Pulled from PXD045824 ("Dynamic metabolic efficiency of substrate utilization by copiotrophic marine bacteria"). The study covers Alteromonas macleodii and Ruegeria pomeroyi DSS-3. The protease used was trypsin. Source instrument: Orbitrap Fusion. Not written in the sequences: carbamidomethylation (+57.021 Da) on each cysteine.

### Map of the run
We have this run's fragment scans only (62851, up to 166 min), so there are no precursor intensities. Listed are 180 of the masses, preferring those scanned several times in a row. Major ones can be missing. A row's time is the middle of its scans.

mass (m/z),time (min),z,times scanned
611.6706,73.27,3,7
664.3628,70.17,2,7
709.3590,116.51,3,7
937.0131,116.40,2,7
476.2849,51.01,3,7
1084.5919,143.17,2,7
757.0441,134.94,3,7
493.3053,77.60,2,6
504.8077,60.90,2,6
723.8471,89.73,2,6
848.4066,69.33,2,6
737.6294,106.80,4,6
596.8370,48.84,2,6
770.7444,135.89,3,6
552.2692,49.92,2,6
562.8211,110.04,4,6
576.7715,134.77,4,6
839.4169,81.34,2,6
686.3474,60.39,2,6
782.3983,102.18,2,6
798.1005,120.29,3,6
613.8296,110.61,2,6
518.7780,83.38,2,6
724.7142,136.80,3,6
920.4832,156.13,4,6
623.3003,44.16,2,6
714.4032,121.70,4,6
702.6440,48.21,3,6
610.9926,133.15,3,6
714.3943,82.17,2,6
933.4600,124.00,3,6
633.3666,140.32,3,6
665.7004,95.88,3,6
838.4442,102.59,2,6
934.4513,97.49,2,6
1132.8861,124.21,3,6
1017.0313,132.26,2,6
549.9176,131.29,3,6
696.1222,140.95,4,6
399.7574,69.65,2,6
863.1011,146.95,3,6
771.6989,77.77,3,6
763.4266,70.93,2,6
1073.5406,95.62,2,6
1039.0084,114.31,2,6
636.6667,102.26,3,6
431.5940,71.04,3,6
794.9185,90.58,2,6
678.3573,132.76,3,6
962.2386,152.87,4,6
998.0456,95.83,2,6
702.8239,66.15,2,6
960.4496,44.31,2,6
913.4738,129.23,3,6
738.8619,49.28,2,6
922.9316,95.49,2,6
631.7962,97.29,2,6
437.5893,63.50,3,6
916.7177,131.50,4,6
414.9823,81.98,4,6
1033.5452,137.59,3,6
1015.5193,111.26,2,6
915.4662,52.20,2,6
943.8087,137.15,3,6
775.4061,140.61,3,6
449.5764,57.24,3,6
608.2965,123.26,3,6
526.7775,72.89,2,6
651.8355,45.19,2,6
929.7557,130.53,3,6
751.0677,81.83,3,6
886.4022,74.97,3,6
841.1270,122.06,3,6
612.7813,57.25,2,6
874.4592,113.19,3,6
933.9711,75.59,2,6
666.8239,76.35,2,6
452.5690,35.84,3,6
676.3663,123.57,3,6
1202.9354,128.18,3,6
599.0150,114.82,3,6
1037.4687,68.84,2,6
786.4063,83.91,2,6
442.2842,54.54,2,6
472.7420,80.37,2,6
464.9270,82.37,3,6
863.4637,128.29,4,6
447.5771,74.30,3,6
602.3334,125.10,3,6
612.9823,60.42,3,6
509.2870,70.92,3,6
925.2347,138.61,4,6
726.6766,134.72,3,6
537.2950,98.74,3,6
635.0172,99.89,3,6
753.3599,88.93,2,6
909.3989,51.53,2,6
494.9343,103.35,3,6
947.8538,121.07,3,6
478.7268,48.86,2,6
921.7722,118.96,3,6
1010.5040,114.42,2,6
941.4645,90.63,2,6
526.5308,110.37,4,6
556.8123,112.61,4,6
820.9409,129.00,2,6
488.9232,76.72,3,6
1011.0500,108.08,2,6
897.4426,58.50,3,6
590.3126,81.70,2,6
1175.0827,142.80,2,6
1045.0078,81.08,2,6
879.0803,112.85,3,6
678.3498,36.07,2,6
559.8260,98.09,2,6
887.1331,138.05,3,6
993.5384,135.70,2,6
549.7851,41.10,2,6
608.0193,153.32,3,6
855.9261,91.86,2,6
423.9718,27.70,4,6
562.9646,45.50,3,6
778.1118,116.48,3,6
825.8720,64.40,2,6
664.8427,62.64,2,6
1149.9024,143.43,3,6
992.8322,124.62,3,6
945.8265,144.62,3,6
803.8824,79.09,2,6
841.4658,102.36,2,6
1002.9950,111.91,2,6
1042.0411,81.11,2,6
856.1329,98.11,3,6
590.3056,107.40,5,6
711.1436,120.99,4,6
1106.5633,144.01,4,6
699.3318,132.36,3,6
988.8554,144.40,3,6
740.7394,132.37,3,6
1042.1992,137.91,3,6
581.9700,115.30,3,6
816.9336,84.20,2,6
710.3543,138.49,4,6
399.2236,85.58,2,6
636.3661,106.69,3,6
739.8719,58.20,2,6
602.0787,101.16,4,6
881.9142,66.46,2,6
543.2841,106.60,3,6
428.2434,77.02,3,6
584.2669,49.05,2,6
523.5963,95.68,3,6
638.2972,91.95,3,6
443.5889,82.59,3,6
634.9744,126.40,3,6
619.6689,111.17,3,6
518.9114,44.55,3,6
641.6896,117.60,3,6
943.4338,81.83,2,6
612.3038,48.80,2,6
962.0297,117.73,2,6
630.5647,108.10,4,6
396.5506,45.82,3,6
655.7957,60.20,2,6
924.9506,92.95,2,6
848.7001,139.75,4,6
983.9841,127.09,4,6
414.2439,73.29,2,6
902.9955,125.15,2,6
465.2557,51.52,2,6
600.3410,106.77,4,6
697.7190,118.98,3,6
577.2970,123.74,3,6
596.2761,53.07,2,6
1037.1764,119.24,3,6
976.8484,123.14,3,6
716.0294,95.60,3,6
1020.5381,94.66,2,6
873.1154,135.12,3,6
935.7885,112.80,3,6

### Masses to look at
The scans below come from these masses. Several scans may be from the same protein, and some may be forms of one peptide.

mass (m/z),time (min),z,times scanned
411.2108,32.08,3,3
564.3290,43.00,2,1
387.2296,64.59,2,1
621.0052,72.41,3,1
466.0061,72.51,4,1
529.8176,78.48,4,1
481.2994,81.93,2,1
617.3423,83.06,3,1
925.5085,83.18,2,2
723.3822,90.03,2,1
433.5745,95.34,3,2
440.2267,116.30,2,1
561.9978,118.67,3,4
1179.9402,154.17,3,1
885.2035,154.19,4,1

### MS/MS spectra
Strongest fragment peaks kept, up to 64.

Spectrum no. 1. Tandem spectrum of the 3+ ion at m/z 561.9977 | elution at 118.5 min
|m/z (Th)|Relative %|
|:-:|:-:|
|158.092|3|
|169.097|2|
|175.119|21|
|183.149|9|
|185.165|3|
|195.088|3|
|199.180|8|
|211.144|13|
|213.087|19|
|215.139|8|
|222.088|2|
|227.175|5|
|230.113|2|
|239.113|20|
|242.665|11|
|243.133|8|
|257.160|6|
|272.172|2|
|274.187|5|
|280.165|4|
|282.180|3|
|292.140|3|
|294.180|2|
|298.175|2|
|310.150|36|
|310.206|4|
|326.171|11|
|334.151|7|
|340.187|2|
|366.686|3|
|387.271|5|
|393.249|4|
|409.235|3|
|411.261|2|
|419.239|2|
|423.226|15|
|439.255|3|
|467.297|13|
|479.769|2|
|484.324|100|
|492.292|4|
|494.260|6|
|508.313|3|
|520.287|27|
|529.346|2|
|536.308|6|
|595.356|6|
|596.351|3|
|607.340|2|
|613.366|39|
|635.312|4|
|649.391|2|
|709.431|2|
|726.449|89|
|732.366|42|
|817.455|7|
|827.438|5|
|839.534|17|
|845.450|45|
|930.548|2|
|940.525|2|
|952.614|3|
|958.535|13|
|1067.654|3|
Interpretation: THAPLPDLILEPLVR, 0.99
Protein: Probable nicotinate-nucleotide pyrophosphorylase [carboxylating] (nadC, Q5LNG0)
Annotated peaks: 158.092: y1-NH3; 169.097: int. AP; 175.119: y1; 183.149: int. PL-CO; 199.180: int. LI-CO; 211.144: int. PL; 213.087: int. PD; 215.139: int. LE-CO; 227.175: int. LI; 239.113: b2; 242.665: y4++; 243.133: int. LE; 257.160: y2-NH3; 274.187: y2; 282.180: int. APL; 292.140: b3-H2O; 310.150: b3; 326.171: int. LPD; 340.187: int. LEP; 366.686: b7++; 387.271: y3; 411.261: y7-H2O++; 419.239: int. HAPL; 423.226: b8++; 439.255: int. LPDL; 467.297: y4-NH3; 479.769: b9++; 484.324: y4; 492.292: a5; 520.287: b5; 536.308: b10++; 595.356: y5-H2O; 613.366: y5; 649.391: int. PLPDLI; 726.449: y6; 732.366: b7; 817.455: a8; 827.438: b8-H2O; 839.534: y7; 845.450: b8; 940.525: b9-H2O; 952.614: y8; 958.535: b9

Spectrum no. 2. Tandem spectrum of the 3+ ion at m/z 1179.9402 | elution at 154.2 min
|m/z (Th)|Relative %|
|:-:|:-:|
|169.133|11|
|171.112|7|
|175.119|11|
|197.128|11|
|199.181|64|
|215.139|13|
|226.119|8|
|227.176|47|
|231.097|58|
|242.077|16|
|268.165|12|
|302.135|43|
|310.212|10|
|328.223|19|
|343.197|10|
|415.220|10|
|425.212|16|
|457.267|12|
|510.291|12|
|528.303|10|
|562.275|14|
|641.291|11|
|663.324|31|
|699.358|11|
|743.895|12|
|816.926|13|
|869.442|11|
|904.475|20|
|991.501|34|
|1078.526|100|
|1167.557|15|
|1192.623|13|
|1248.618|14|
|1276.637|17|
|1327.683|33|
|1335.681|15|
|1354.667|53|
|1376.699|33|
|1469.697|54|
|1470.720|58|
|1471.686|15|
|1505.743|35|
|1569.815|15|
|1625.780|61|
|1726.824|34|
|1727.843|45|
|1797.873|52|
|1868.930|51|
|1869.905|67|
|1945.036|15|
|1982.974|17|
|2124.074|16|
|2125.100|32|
Interpretation: LITEASGNVTLDTVAAIAATGVDYISSGALTHSYR, 0.99
Protein: Probable nicotinate-nucleotide pyrophosphorylase [carboxylating] (nadC, Q5LNG0)
Annotated peaks: 171.112: int. VA; 175.119: y1; 197.128: int. IT-H2O; 199.181: a2; 215.139: int. IT; 227.176: b2; 231.097: int. TE; 302.135: int. TEA; 310.212: b3-H2O; 328.223: b3; 343.197: int. TVAA; 415.220: y7-H2O++; 425.212: y3; 457.267: b4; 510.291: b5-H2O; 528.303: b5; 562.275: y4; 663.324: y5; 904.475: y8; 991.501: y9; 1078.526: y10; 1276.637: y25++; 1354.667: y12; 1376.699: y27++; 1469.697: y13; 1505.743: y30++; 1625.780: y15; 1726.824: y16; 1797.873: y17; 1868.930: y18; 2124.074: y21

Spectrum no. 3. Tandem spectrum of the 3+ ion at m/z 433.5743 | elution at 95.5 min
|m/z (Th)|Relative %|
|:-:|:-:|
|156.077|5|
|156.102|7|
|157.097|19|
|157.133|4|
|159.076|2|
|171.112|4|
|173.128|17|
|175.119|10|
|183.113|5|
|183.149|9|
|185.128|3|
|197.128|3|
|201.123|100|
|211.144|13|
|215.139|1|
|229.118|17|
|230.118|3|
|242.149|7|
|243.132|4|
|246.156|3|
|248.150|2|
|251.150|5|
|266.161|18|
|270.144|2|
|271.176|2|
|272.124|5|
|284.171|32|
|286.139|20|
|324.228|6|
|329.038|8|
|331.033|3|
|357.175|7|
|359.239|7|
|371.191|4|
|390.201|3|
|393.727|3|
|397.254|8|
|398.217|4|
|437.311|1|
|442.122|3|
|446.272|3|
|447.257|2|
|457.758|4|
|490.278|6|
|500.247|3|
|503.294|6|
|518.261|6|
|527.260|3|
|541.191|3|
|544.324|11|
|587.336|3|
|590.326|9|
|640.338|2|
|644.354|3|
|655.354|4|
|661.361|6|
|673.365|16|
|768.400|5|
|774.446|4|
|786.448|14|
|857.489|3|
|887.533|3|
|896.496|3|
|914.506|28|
Interpretation: GVDIGAIEFIHK, 0.99
Protein: Sugar ABC transporter, ATP-binding protein (SPO0378, Q5LXG3)
Annotated peaks: 157.097: b2; 242.149: int. IGA; 266.161: y2-H2O; 272.124: b3; 284.171: y2; 286.139: int. DIG; 357.175: int. DIGA; 371.191: int. GAIE; 390.201: int. IEF; 393.727: y6++; 397.254: y3; 398.217: int. FIH; 457.758: y8++; 527.260: int. EFIH; 544.324: y4; 655.354: y5-H2O; 673.365: y5; 786.448: y6; 857.489: y7; 896.496: y8-H2O; 914.506: y8

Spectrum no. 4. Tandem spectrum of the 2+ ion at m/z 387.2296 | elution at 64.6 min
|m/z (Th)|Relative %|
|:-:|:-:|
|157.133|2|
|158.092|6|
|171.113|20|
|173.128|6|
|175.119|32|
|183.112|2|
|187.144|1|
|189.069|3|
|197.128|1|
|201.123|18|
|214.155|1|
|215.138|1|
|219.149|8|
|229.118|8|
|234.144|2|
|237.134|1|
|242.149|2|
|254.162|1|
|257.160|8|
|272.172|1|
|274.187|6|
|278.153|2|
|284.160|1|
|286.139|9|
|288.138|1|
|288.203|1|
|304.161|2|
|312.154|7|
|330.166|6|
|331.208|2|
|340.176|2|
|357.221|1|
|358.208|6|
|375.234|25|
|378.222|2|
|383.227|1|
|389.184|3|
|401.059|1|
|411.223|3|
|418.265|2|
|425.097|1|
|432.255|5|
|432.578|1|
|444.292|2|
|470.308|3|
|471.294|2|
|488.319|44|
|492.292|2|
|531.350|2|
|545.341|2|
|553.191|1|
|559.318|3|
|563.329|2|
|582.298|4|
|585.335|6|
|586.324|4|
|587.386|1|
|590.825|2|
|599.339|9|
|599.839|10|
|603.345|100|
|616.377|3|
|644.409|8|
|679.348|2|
Interpretation: GIDLTVR, 0.99
Protein: Sugar ABC transporter, ATP-binding protein (SPO0378, Q5LXG3)
Annotated peaks: 158.092: y1-NH3; 171.113: b2; 173.128: int. TV-CO; 175.119: y1; 183.112: int. TV-H2O; 187.144: int. LT-CO; 197.128: int. LT-H2O; 201.123: int. TV; 215.138: int. LT; 229.118: int. ID; 257.160: y2-NH3; 274.187: y2; 286.139: b3; 312.154: int. DLT-H2O; 330.166: int. DLT; 357.221: y3-H2O; 358.208: y3-NH3; 375.234: y3; 378.222: precursor-H2O++; 470.308: y4-H2O; 471.294: y4-NH3; 488.319: y4; 585.335: y5-H2O; 586.324: y5-NH3; 599.339: b6; 603.345: y5

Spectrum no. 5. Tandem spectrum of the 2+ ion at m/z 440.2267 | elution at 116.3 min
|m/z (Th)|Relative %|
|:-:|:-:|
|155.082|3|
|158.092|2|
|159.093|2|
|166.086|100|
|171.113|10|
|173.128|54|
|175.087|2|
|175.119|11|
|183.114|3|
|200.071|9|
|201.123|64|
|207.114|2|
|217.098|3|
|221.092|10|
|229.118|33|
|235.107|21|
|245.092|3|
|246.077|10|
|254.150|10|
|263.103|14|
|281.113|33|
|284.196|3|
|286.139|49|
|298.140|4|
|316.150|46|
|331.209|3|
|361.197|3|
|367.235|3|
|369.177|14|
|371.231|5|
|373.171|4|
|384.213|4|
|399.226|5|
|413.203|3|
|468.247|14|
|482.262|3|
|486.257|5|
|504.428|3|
Interpretation: TVDLGLDF, 0.98
Protein: Probable nicotinate-nucleotide pyrophosphorylase [carboxylating] (nadC, Q5LNG0)
Annotated peaks: 166.086: y1; 171.113: int. LG; 173.128: a2; 183.114: b2-H2O; 201.123: b2; 229.118: int. DL; 263.103: y2-H2O; 281.113: y2; 284.196: int. LGL; 286.139: int. DLG; 298.140: b3-H2O; 316.150: b3; 399.226: int. DLGL; 468.247: b5-H2O; 486.257: b5

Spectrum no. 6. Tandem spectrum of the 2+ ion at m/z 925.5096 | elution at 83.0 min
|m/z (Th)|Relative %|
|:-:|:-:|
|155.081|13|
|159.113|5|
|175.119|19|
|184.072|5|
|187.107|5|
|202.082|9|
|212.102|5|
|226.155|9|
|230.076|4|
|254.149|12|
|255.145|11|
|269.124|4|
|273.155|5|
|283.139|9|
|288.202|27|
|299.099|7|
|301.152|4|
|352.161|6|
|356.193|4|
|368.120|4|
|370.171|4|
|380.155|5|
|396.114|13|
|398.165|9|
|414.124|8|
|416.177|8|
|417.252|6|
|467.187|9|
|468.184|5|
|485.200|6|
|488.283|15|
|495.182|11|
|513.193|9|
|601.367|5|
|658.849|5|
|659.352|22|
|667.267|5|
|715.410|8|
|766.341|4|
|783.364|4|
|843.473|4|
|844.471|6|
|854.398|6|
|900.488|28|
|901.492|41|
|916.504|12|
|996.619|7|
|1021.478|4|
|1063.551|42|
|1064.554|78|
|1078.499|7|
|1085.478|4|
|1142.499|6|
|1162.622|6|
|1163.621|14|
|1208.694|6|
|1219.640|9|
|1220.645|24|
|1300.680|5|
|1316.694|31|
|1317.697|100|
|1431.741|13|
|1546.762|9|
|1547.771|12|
Interpretation: EIERNPDLLLVGQPTR, 0.60 / something unlisted, 0.40
Protein: Sugar ABC transporter, ATP-binding protein (SPO0378, Q5LXG3), if the peptide is right
Annotated peaks: 175.119: y1; 356.193: y3-NH3; 854.398: b7; 916.504: precursor-H2O++; 996.619: y9; 1063.551: b9-NH3; 1208.694: y11

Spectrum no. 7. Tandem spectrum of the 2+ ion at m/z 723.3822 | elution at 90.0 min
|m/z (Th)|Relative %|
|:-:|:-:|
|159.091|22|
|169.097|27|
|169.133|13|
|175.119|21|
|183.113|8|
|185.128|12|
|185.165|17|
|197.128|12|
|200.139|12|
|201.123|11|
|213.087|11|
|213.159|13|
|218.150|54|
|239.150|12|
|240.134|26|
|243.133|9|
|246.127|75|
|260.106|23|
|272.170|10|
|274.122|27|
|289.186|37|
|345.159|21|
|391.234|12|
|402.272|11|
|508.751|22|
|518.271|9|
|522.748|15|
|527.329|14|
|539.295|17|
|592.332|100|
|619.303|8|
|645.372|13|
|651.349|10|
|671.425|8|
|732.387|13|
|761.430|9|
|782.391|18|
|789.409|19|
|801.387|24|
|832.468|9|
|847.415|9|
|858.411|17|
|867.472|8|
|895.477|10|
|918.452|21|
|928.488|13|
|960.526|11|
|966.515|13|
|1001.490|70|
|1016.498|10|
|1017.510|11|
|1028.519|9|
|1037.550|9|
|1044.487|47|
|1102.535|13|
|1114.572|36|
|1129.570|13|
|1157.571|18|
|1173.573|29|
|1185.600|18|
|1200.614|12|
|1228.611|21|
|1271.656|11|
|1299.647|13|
Interpretation: FDVRPADGWLAAK, 0.99
Protein: Sugar ABC transporter, ATP-binding protein (SPO0378, Q5LXG3)
Annotated peaks: 159.091: imm W; 200.139: y2-H2O; 201.123: y2-NH3; 218.150: y2; 289.186: y3; 402.272: y4; 518.271: b4; 522.748: b9++; 592.332: y11++; 645.372: y6; 801.387: b7; 858.411: b8; 928.488: y9; 1016.498: a9; 1017.510: a9 isotope; 1044.487: b9; 1129.570: a10; 1157.571: b10; 1200.614: a11; 1228.611: b11; 1271.656: a12; 1299.647: b12
Probable co-eluting peptide: CIATPDMMPVVGR, 2+, precursor 723.85. Ions: 175.119: y1; 274.122: b2; 345.159: b3; 527.329: y5; 789.409: y7; 1001.490: y9; 1102.535: y10; 1173.573: y11

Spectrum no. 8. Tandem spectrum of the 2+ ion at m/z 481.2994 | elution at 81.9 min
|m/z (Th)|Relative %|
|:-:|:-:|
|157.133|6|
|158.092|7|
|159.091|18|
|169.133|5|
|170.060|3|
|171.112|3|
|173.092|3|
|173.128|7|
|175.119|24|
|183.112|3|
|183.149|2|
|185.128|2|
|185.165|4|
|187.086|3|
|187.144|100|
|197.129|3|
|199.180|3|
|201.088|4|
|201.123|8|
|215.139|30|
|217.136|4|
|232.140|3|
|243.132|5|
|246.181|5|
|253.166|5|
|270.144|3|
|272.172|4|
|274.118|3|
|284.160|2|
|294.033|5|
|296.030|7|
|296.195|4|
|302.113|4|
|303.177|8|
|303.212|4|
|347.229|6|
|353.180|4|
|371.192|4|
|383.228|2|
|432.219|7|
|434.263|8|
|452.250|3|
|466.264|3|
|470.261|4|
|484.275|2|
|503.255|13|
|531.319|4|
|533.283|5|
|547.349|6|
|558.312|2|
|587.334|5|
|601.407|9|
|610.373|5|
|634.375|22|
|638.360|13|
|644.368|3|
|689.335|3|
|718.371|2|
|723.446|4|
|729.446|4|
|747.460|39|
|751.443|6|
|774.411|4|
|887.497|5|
Interpretation: TLLSLSTVK, 0.99
Protein: Transcriptional regulator, AsnC family (SPO2372, Q5LQW1)
Annotated peaks: 173.128: int. LS-CO; 183.112: int. LS-H2O; 187.144: a2; 197.129: b2-H2O; 201.123: int. LS; 215.139: b2; 246.181: y2; 347.229: y3; 434.263: y4; 547.349: y5; 634.375: y6; 729.446: y7-H2O; 747.460: y7

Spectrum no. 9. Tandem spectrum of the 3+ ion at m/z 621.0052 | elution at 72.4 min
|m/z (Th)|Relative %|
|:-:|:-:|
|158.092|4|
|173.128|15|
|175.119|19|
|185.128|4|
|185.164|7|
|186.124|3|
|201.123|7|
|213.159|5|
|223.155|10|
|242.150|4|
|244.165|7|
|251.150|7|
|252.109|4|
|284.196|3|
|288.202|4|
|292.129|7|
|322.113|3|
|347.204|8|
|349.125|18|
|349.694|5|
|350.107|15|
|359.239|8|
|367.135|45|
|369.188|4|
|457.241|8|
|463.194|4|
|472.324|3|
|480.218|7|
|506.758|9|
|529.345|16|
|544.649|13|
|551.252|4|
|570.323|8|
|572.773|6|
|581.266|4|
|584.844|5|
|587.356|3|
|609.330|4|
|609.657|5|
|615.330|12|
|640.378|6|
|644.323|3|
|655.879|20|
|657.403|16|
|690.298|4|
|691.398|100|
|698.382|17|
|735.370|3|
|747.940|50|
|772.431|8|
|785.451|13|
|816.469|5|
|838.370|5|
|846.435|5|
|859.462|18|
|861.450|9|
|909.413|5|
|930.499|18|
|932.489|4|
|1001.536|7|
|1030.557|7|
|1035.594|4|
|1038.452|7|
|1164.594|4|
Interpretation: DNHIAAAGGIRPVLEATR, 0.90
Protein: Probable nicotinate-nucleotide pyrophosphorylase [carboxylating] (nadC, Q5LNG0)
Annotated peaks: 158.092: y1-NH3; 175.119: y1; 185.128: int. IA; 185.164: int. VL-CO; 213.159: int. VL; 223.155: int. HI-CO; 251.150: int. HI; 252.109: int. NH; 347.204: y3; 349.125: b3-H2O; 350.107: b3-NH3; 367.135: b3; 463.194: b4-NH3; 480.218: b4; 544.649: y16+++; 551.252: b5; 584.844: y11++; 615.330: precursor-NH3+++; 655.879: y13++; 691.398: y14++; 747.940: y15++; 785.451: y7; 816.469: y16++

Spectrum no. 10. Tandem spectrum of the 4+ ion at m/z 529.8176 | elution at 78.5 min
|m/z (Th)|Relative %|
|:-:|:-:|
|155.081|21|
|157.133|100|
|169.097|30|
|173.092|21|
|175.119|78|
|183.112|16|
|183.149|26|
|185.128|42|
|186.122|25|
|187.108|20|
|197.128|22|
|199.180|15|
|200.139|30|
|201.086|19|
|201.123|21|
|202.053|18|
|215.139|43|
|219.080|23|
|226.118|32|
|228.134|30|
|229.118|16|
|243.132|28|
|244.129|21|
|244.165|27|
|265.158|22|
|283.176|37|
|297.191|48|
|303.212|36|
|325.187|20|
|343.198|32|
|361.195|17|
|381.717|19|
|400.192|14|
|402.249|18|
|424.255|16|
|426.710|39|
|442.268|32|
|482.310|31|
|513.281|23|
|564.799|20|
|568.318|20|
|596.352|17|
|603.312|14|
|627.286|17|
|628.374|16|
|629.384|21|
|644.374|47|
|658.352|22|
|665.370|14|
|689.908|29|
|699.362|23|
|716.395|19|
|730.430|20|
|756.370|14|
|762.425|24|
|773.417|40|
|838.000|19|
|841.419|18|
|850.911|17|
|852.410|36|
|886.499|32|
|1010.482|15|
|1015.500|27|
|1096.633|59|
Interpretation: VDKVPAKPGKPILEIENLR, 0.99
Protein: Sugar ABC transporter, ATP-binding protein (SPO0378, Q5LXG3)
Annotated peaks: 175.119: y1; 187.108: a2; 283.176: int. KPG; 297.191: int. PAK; 325.187: b3-H2O; 343.198: b3; 402.249: y3; 424.255: b4-H2O; 442.268: b4; 513.281: y4-H2O; 644.374: y5; 689.908: y12++; 773.417: y6; 838.000: y15++; 886.499: y7; 1096.633: y9

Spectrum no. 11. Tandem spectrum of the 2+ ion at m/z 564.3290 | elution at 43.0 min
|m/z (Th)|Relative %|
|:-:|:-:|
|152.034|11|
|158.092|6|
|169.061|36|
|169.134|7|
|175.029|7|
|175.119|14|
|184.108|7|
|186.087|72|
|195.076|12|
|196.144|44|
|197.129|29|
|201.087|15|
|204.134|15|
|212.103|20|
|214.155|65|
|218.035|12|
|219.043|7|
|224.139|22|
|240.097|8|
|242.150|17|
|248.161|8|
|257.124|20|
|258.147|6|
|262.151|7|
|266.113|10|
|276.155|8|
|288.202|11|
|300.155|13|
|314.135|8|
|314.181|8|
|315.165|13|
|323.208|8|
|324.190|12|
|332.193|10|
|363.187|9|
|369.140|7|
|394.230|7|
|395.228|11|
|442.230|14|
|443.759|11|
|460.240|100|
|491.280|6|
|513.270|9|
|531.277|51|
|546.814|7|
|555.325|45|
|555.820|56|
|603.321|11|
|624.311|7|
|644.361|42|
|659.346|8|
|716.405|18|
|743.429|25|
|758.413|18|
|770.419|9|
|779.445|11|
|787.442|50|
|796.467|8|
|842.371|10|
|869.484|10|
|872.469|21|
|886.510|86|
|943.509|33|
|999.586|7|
Interpretation: QIVALRDQGK, 0.99
Protein: Sugar ABC transporter, ATP-binding protein (SPO0378, Q5LXG3)
Annotated peaks: 204.134: y2; 214.155: a2; 224.139: b2-H2O; 242.150: b2; 314.181: y3-H2O; 315.165: y3-NH3; 323.208: b3-H2O; 324.190: b3-NH3; 332.193: y3; 395.228: b4-NH3; 443.759: y8++; 491.280: b9++; 555.325: precursor-H2O++; 555.820: precursor-NH3++; 603.321: y5; 716.405: y6; 770.419: y7-NH3; 779.445: b7-NH3; 787.442: y7; 796.467: b7; 869.484: y8-NH3; 886.510: y8; 999.586: y9
Probable co-eluting peptide: GQAEVIAPSEK, 2+, precursor 564.80. Ions: 186.087: b2; 257.124: b3; 276.155: y2; 363.187: y3; 460.240: y4; 531.277: y5; 644.361: y6; 743.429: y7; 872.469: y8; 943.509: y9

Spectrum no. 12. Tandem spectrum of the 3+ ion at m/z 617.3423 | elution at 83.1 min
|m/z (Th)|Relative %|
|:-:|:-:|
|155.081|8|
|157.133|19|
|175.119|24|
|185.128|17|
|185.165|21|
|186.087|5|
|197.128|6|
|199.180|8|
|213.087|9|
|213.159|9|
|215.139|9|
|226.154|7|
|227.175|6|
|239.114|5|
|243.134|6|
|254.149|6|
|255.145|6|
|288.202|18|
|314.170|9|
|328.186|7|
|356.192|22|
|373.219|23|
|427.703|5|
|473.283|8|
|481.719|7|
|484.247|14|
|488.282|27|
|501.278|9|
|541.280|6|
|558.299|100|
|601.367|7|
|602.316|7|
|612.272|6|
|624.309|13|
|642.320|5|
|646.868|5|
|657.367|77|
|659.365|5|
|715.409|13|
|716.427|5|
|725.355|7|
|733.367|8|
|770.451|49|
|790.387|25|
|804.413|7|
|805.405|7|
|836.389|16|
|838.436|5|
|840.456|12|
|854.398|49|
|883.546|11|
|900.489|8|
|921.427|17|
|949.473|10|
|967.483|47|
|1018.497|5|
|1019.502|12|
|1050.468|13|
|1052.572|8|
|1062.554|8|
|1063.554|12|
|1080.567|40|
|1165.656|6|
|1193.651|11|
Interpretation: EIERNPDLLLVGQPTR, 0.99
Protein: Sugar ABC transporter, ATP-binding protein (SPO0378, Q5LXG3)
Annotated peaks: 175.119: y1; 185.165: int. LV-CO; 186.087: int. GQ; 199.180: int. LL-CO; 213.087: int. PD; 213.159: int. LV; 215.139: a2; 227.175: int. LL; 243.134: b2; 356.192: y3-NH3; 373.219: y3; 427.703: b7++; 484.247: b8++; 501.278: y4; 558.299: y5; 624.309: b5-H2O; 642.320: b5; 646.868: b11++; 657.367: y6; 770.451: y7; 836.389: b7-H2O; 854.398: b7; 949.473: b8-H2O; 967.483: b8; 1052.572: a9; 1062.554: b9-H2O; 1080.567: b9; 1165.656: a10; 1193.651: b10

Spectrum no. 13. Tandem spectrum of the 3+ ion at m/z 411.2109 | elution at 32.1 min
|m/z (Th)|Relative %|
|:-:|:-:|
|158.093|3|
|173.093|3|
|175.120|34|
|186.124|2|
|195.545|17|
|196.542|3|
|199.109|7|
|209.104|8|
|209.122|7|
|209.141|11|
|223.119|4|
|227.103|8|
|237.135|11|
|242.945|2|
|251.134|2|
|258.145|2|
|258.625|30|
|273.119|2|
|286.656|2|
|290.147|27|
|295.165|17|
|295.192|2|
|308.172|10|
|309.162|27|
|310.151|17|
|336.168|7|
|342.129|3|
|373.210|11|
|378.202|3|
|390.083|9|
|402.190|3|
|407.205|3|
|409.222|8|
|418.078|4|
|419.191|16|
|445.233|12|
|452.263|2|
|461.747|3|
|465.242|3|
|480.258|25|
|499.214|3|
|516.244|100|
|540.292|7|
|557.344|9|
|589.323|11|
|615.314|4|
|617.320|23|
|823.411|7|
Interpretation: TAHVAHVPEDR, 0.99
Protein: Sugar ABC transporter, ATP-binding protein (SPO0378, Q5LXG3)
Annotated peaks: 158.093: y1-NH3; 173.093: b2; 175.120: y1; 199.109: int. PE-CO; 209.104: int. AH; 209.141: int. HV-CO; 227.103: int. PE; 237.135: int. HV; 258.625: y4++; 273.119: y2-NH3; 290.147: y2; 308.172: int. AHV; 309.162: b6++; 310.151: b3; 342.129: int. PED; 409.222: b4; 419.191: y3; 445.233: int. HVAH; 452.263: a5; 461.747: y8++; 480.258: b5; 499.214: y4-NH3; 516.244: y4; 589.323: a6; 615.314: y5; 617.320: b6; 823.411: y7

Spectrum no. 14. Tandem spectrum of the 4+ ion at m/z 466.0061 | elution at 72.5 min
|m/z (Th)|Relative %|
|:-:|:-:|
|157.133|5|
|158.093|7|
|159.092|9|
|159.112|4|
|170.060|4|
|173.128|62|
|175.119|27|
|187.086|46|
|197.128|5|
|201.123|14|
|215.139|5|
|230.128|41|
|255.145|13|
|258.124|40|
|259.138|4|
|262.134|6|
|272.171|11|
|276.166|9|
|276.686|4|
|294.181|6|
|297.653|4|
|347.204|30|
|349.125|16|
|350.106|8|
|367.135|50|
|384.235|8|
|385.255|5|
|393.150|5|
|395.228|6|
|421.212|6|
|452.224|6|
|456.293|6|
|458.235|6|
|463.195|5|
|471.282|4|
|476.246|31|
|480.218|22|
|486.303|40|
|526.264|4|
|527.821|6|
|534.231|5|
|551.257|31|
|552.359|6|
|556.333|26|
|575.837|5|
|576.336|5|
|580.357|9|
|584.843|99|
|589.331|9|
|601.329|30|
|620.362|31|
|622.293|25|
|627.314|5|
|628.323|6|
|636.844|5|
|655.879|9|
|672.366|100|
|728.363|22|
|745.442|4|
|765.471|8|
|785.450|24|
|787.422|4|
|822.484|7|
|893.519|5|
Same neutral mass as scan 9, at another charge and at about the same time. Recurring here: that scan's b3, b4, b5, y1, y3, y7, y11++ and y13++.
Interpretation: DNHIAAAGGIRPVLEATR, 0.99
Protein: Probable nicotinate-nucleotide pyrophosphorylase [carboxylating] (nadC, Q5LNG0)
Annotated peaks: 158.093: y1-NH3; 175.119: y1; 197.128: int. PV; 259.138: y2-NH3; 276.166: y2; 347.204: y3; 349.125: b3-H2O; 350.106: b3-NH3; 367.135: b3; 384.235: int. GGIR; 452.224: b10-NH3++; 458.235: y4-H2O; 463.195: b4-NH3; 471.282: y8++; 476.246: y4; 480.218: b4; 527.821: y9++; 534.231: b5-NH3; 551.257: b5; 556.333: y10++; 575.837: y11-H2O++; 576.336: y11-H2O++ isotope; 584.843: y11++; 589.331: y5; 620.362: y12++; 622.293: b6; 636.844: b13++; 655.879: y13++; 785.450: y7
Probable co-eluting peptide: AWADTLPR, 2+, precursor 465.25. Ions: 258.124: b2; 272.171: y2; 385.255: y3; 486.303: y4; 601.329: y5; 672.366: y6

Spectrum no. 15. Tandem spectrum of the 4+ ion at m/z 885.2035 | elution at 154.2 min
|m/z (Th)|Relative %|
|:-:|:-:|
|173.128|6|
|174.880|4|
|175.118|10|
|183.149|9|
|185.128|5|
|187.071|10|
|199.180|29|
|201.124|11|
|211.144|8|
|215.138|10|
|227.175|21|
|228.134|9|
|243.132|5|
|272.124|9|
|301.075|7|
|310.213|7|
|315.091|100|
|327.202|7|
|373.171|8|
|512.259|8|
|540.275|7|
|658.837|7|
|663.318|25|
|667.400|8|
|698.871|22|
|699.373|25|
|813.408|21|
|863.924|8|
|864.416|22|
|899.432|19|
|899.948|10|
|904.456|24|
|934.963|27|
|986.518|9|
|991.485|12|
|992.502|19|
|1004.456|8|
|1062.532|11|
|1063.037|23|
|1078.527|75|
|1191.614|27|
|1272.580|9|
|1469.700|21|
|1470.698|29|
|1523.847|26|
The same neutral mass as scan 2, in a different charge state and at about the same time. Shared peaks include that scan's b2, y1, y5, y8, y9, y10 and y13.
Interpretation: LITEASGNVTLDTVAAIAATGVDYISSGALTHSYR, 0.90
Protein: Probable nicotinate-nucleotide pyrophosphorylase [carboxylating] (nadC, Q5LNG0)
Annotated peaks: 173.128: int. VT-CO; 175.118: y1; 185.128: int. AI; 199.180: a2; 201.124: int. VT; 215.138: int. IT; 227.175: b2; 272.124: int. GVD; 310.213: b3-H2O; 327.202: int. AAIA; 373.171: int. TGVD; 663.318: y5; 813.408: y15++; 863.924: y16++; 899.432: y17++; 904.456: y8; 934.963: y18++; 986.518: b10; 991.485: y9; 1062.532: y21++; 1063.037: y21++ isotope; 1078.527: y10; 1191.614: y11; 1469.700: y13; 1470.698: y13 isotope

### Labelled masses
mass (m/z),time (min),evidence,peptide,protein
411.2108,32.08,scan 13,TAHVAHVPEDR,"Sugar ABC transporter, ATP-binding protein (Q5LXG3)"
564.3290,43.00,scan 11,QIVALRDQGK,"Sugar ABC transporter, ATP-binding protein (Q5LXG3)"
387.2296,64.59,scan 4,GIDLTVR,"Sugar ABC transporter, ATP-binding protein (Q5LXG3)"
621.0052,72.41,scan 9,DNHIAAAGGIRPVLEATR,nadC
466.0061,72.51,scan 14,DNHIAAAGGIRPVLEATR,nadC
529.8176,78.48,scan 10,VDKVPAKPGKPILEIENLR,"Sugar ABC transporter, ATP-binding protein (Q5LXG3)"
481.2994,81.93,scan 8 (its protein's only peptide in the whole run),TLLSLSTVK,"Transcriptional regulator, AsnC family (Q5LQW1) (rests on one peptide)"
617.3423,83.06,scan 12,EIERNPDLLLVGQPTR,"Sugar ABC transporter, ATP-binding protein (Q5LXG3)"
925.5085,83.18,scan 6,EIERNPDLLLVGQPTR (uncertain),"Sugar ABC transporter, ATP-binding protein (Q5LXG3), if the peptide is right"
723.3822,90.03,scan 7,FDVRPADGWLAAK,"Sugar ABC transporter, ATP-binding protein (Q5LXG3)"
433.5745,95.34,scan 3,GVDIGAIEFIHK,"Sugar ABC transporter, ATP-binding protein (Q5LXG3)"
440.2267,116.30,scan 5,TVDLGLDF,nadC
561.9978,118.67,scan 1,THAPLPDLILEPLVR,nadC
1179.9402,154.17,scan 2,LITEASGNVTLDTVAAIAATGVDYISSGALTHSYR,nadC
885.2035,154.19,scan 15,LITEASGNVTLDTVAAIAATGVDYISSGALTHSYR,nadC

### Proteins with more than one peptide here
- Scans 1, 2, 5, 9, 14 and 15: 4 peptides of Probable nicotinate-nucleotide pyrophosphorylase [carboxylating] (nadC, Q5LNG0). These scans cover residues 2-16, 171-188 and 240-282 of its 282 residues.
- Scans 3, 4, 7, 10, 11, 12 and 13: 7 peptides of Sugar ABC transporter, ATP-binding protein (SPO0378, Q5LXG3). These scans cover residues 246-264, 276-282, 335-345, 392-404 and 419-456 of its 509 residues. Scan 6 may belong here too.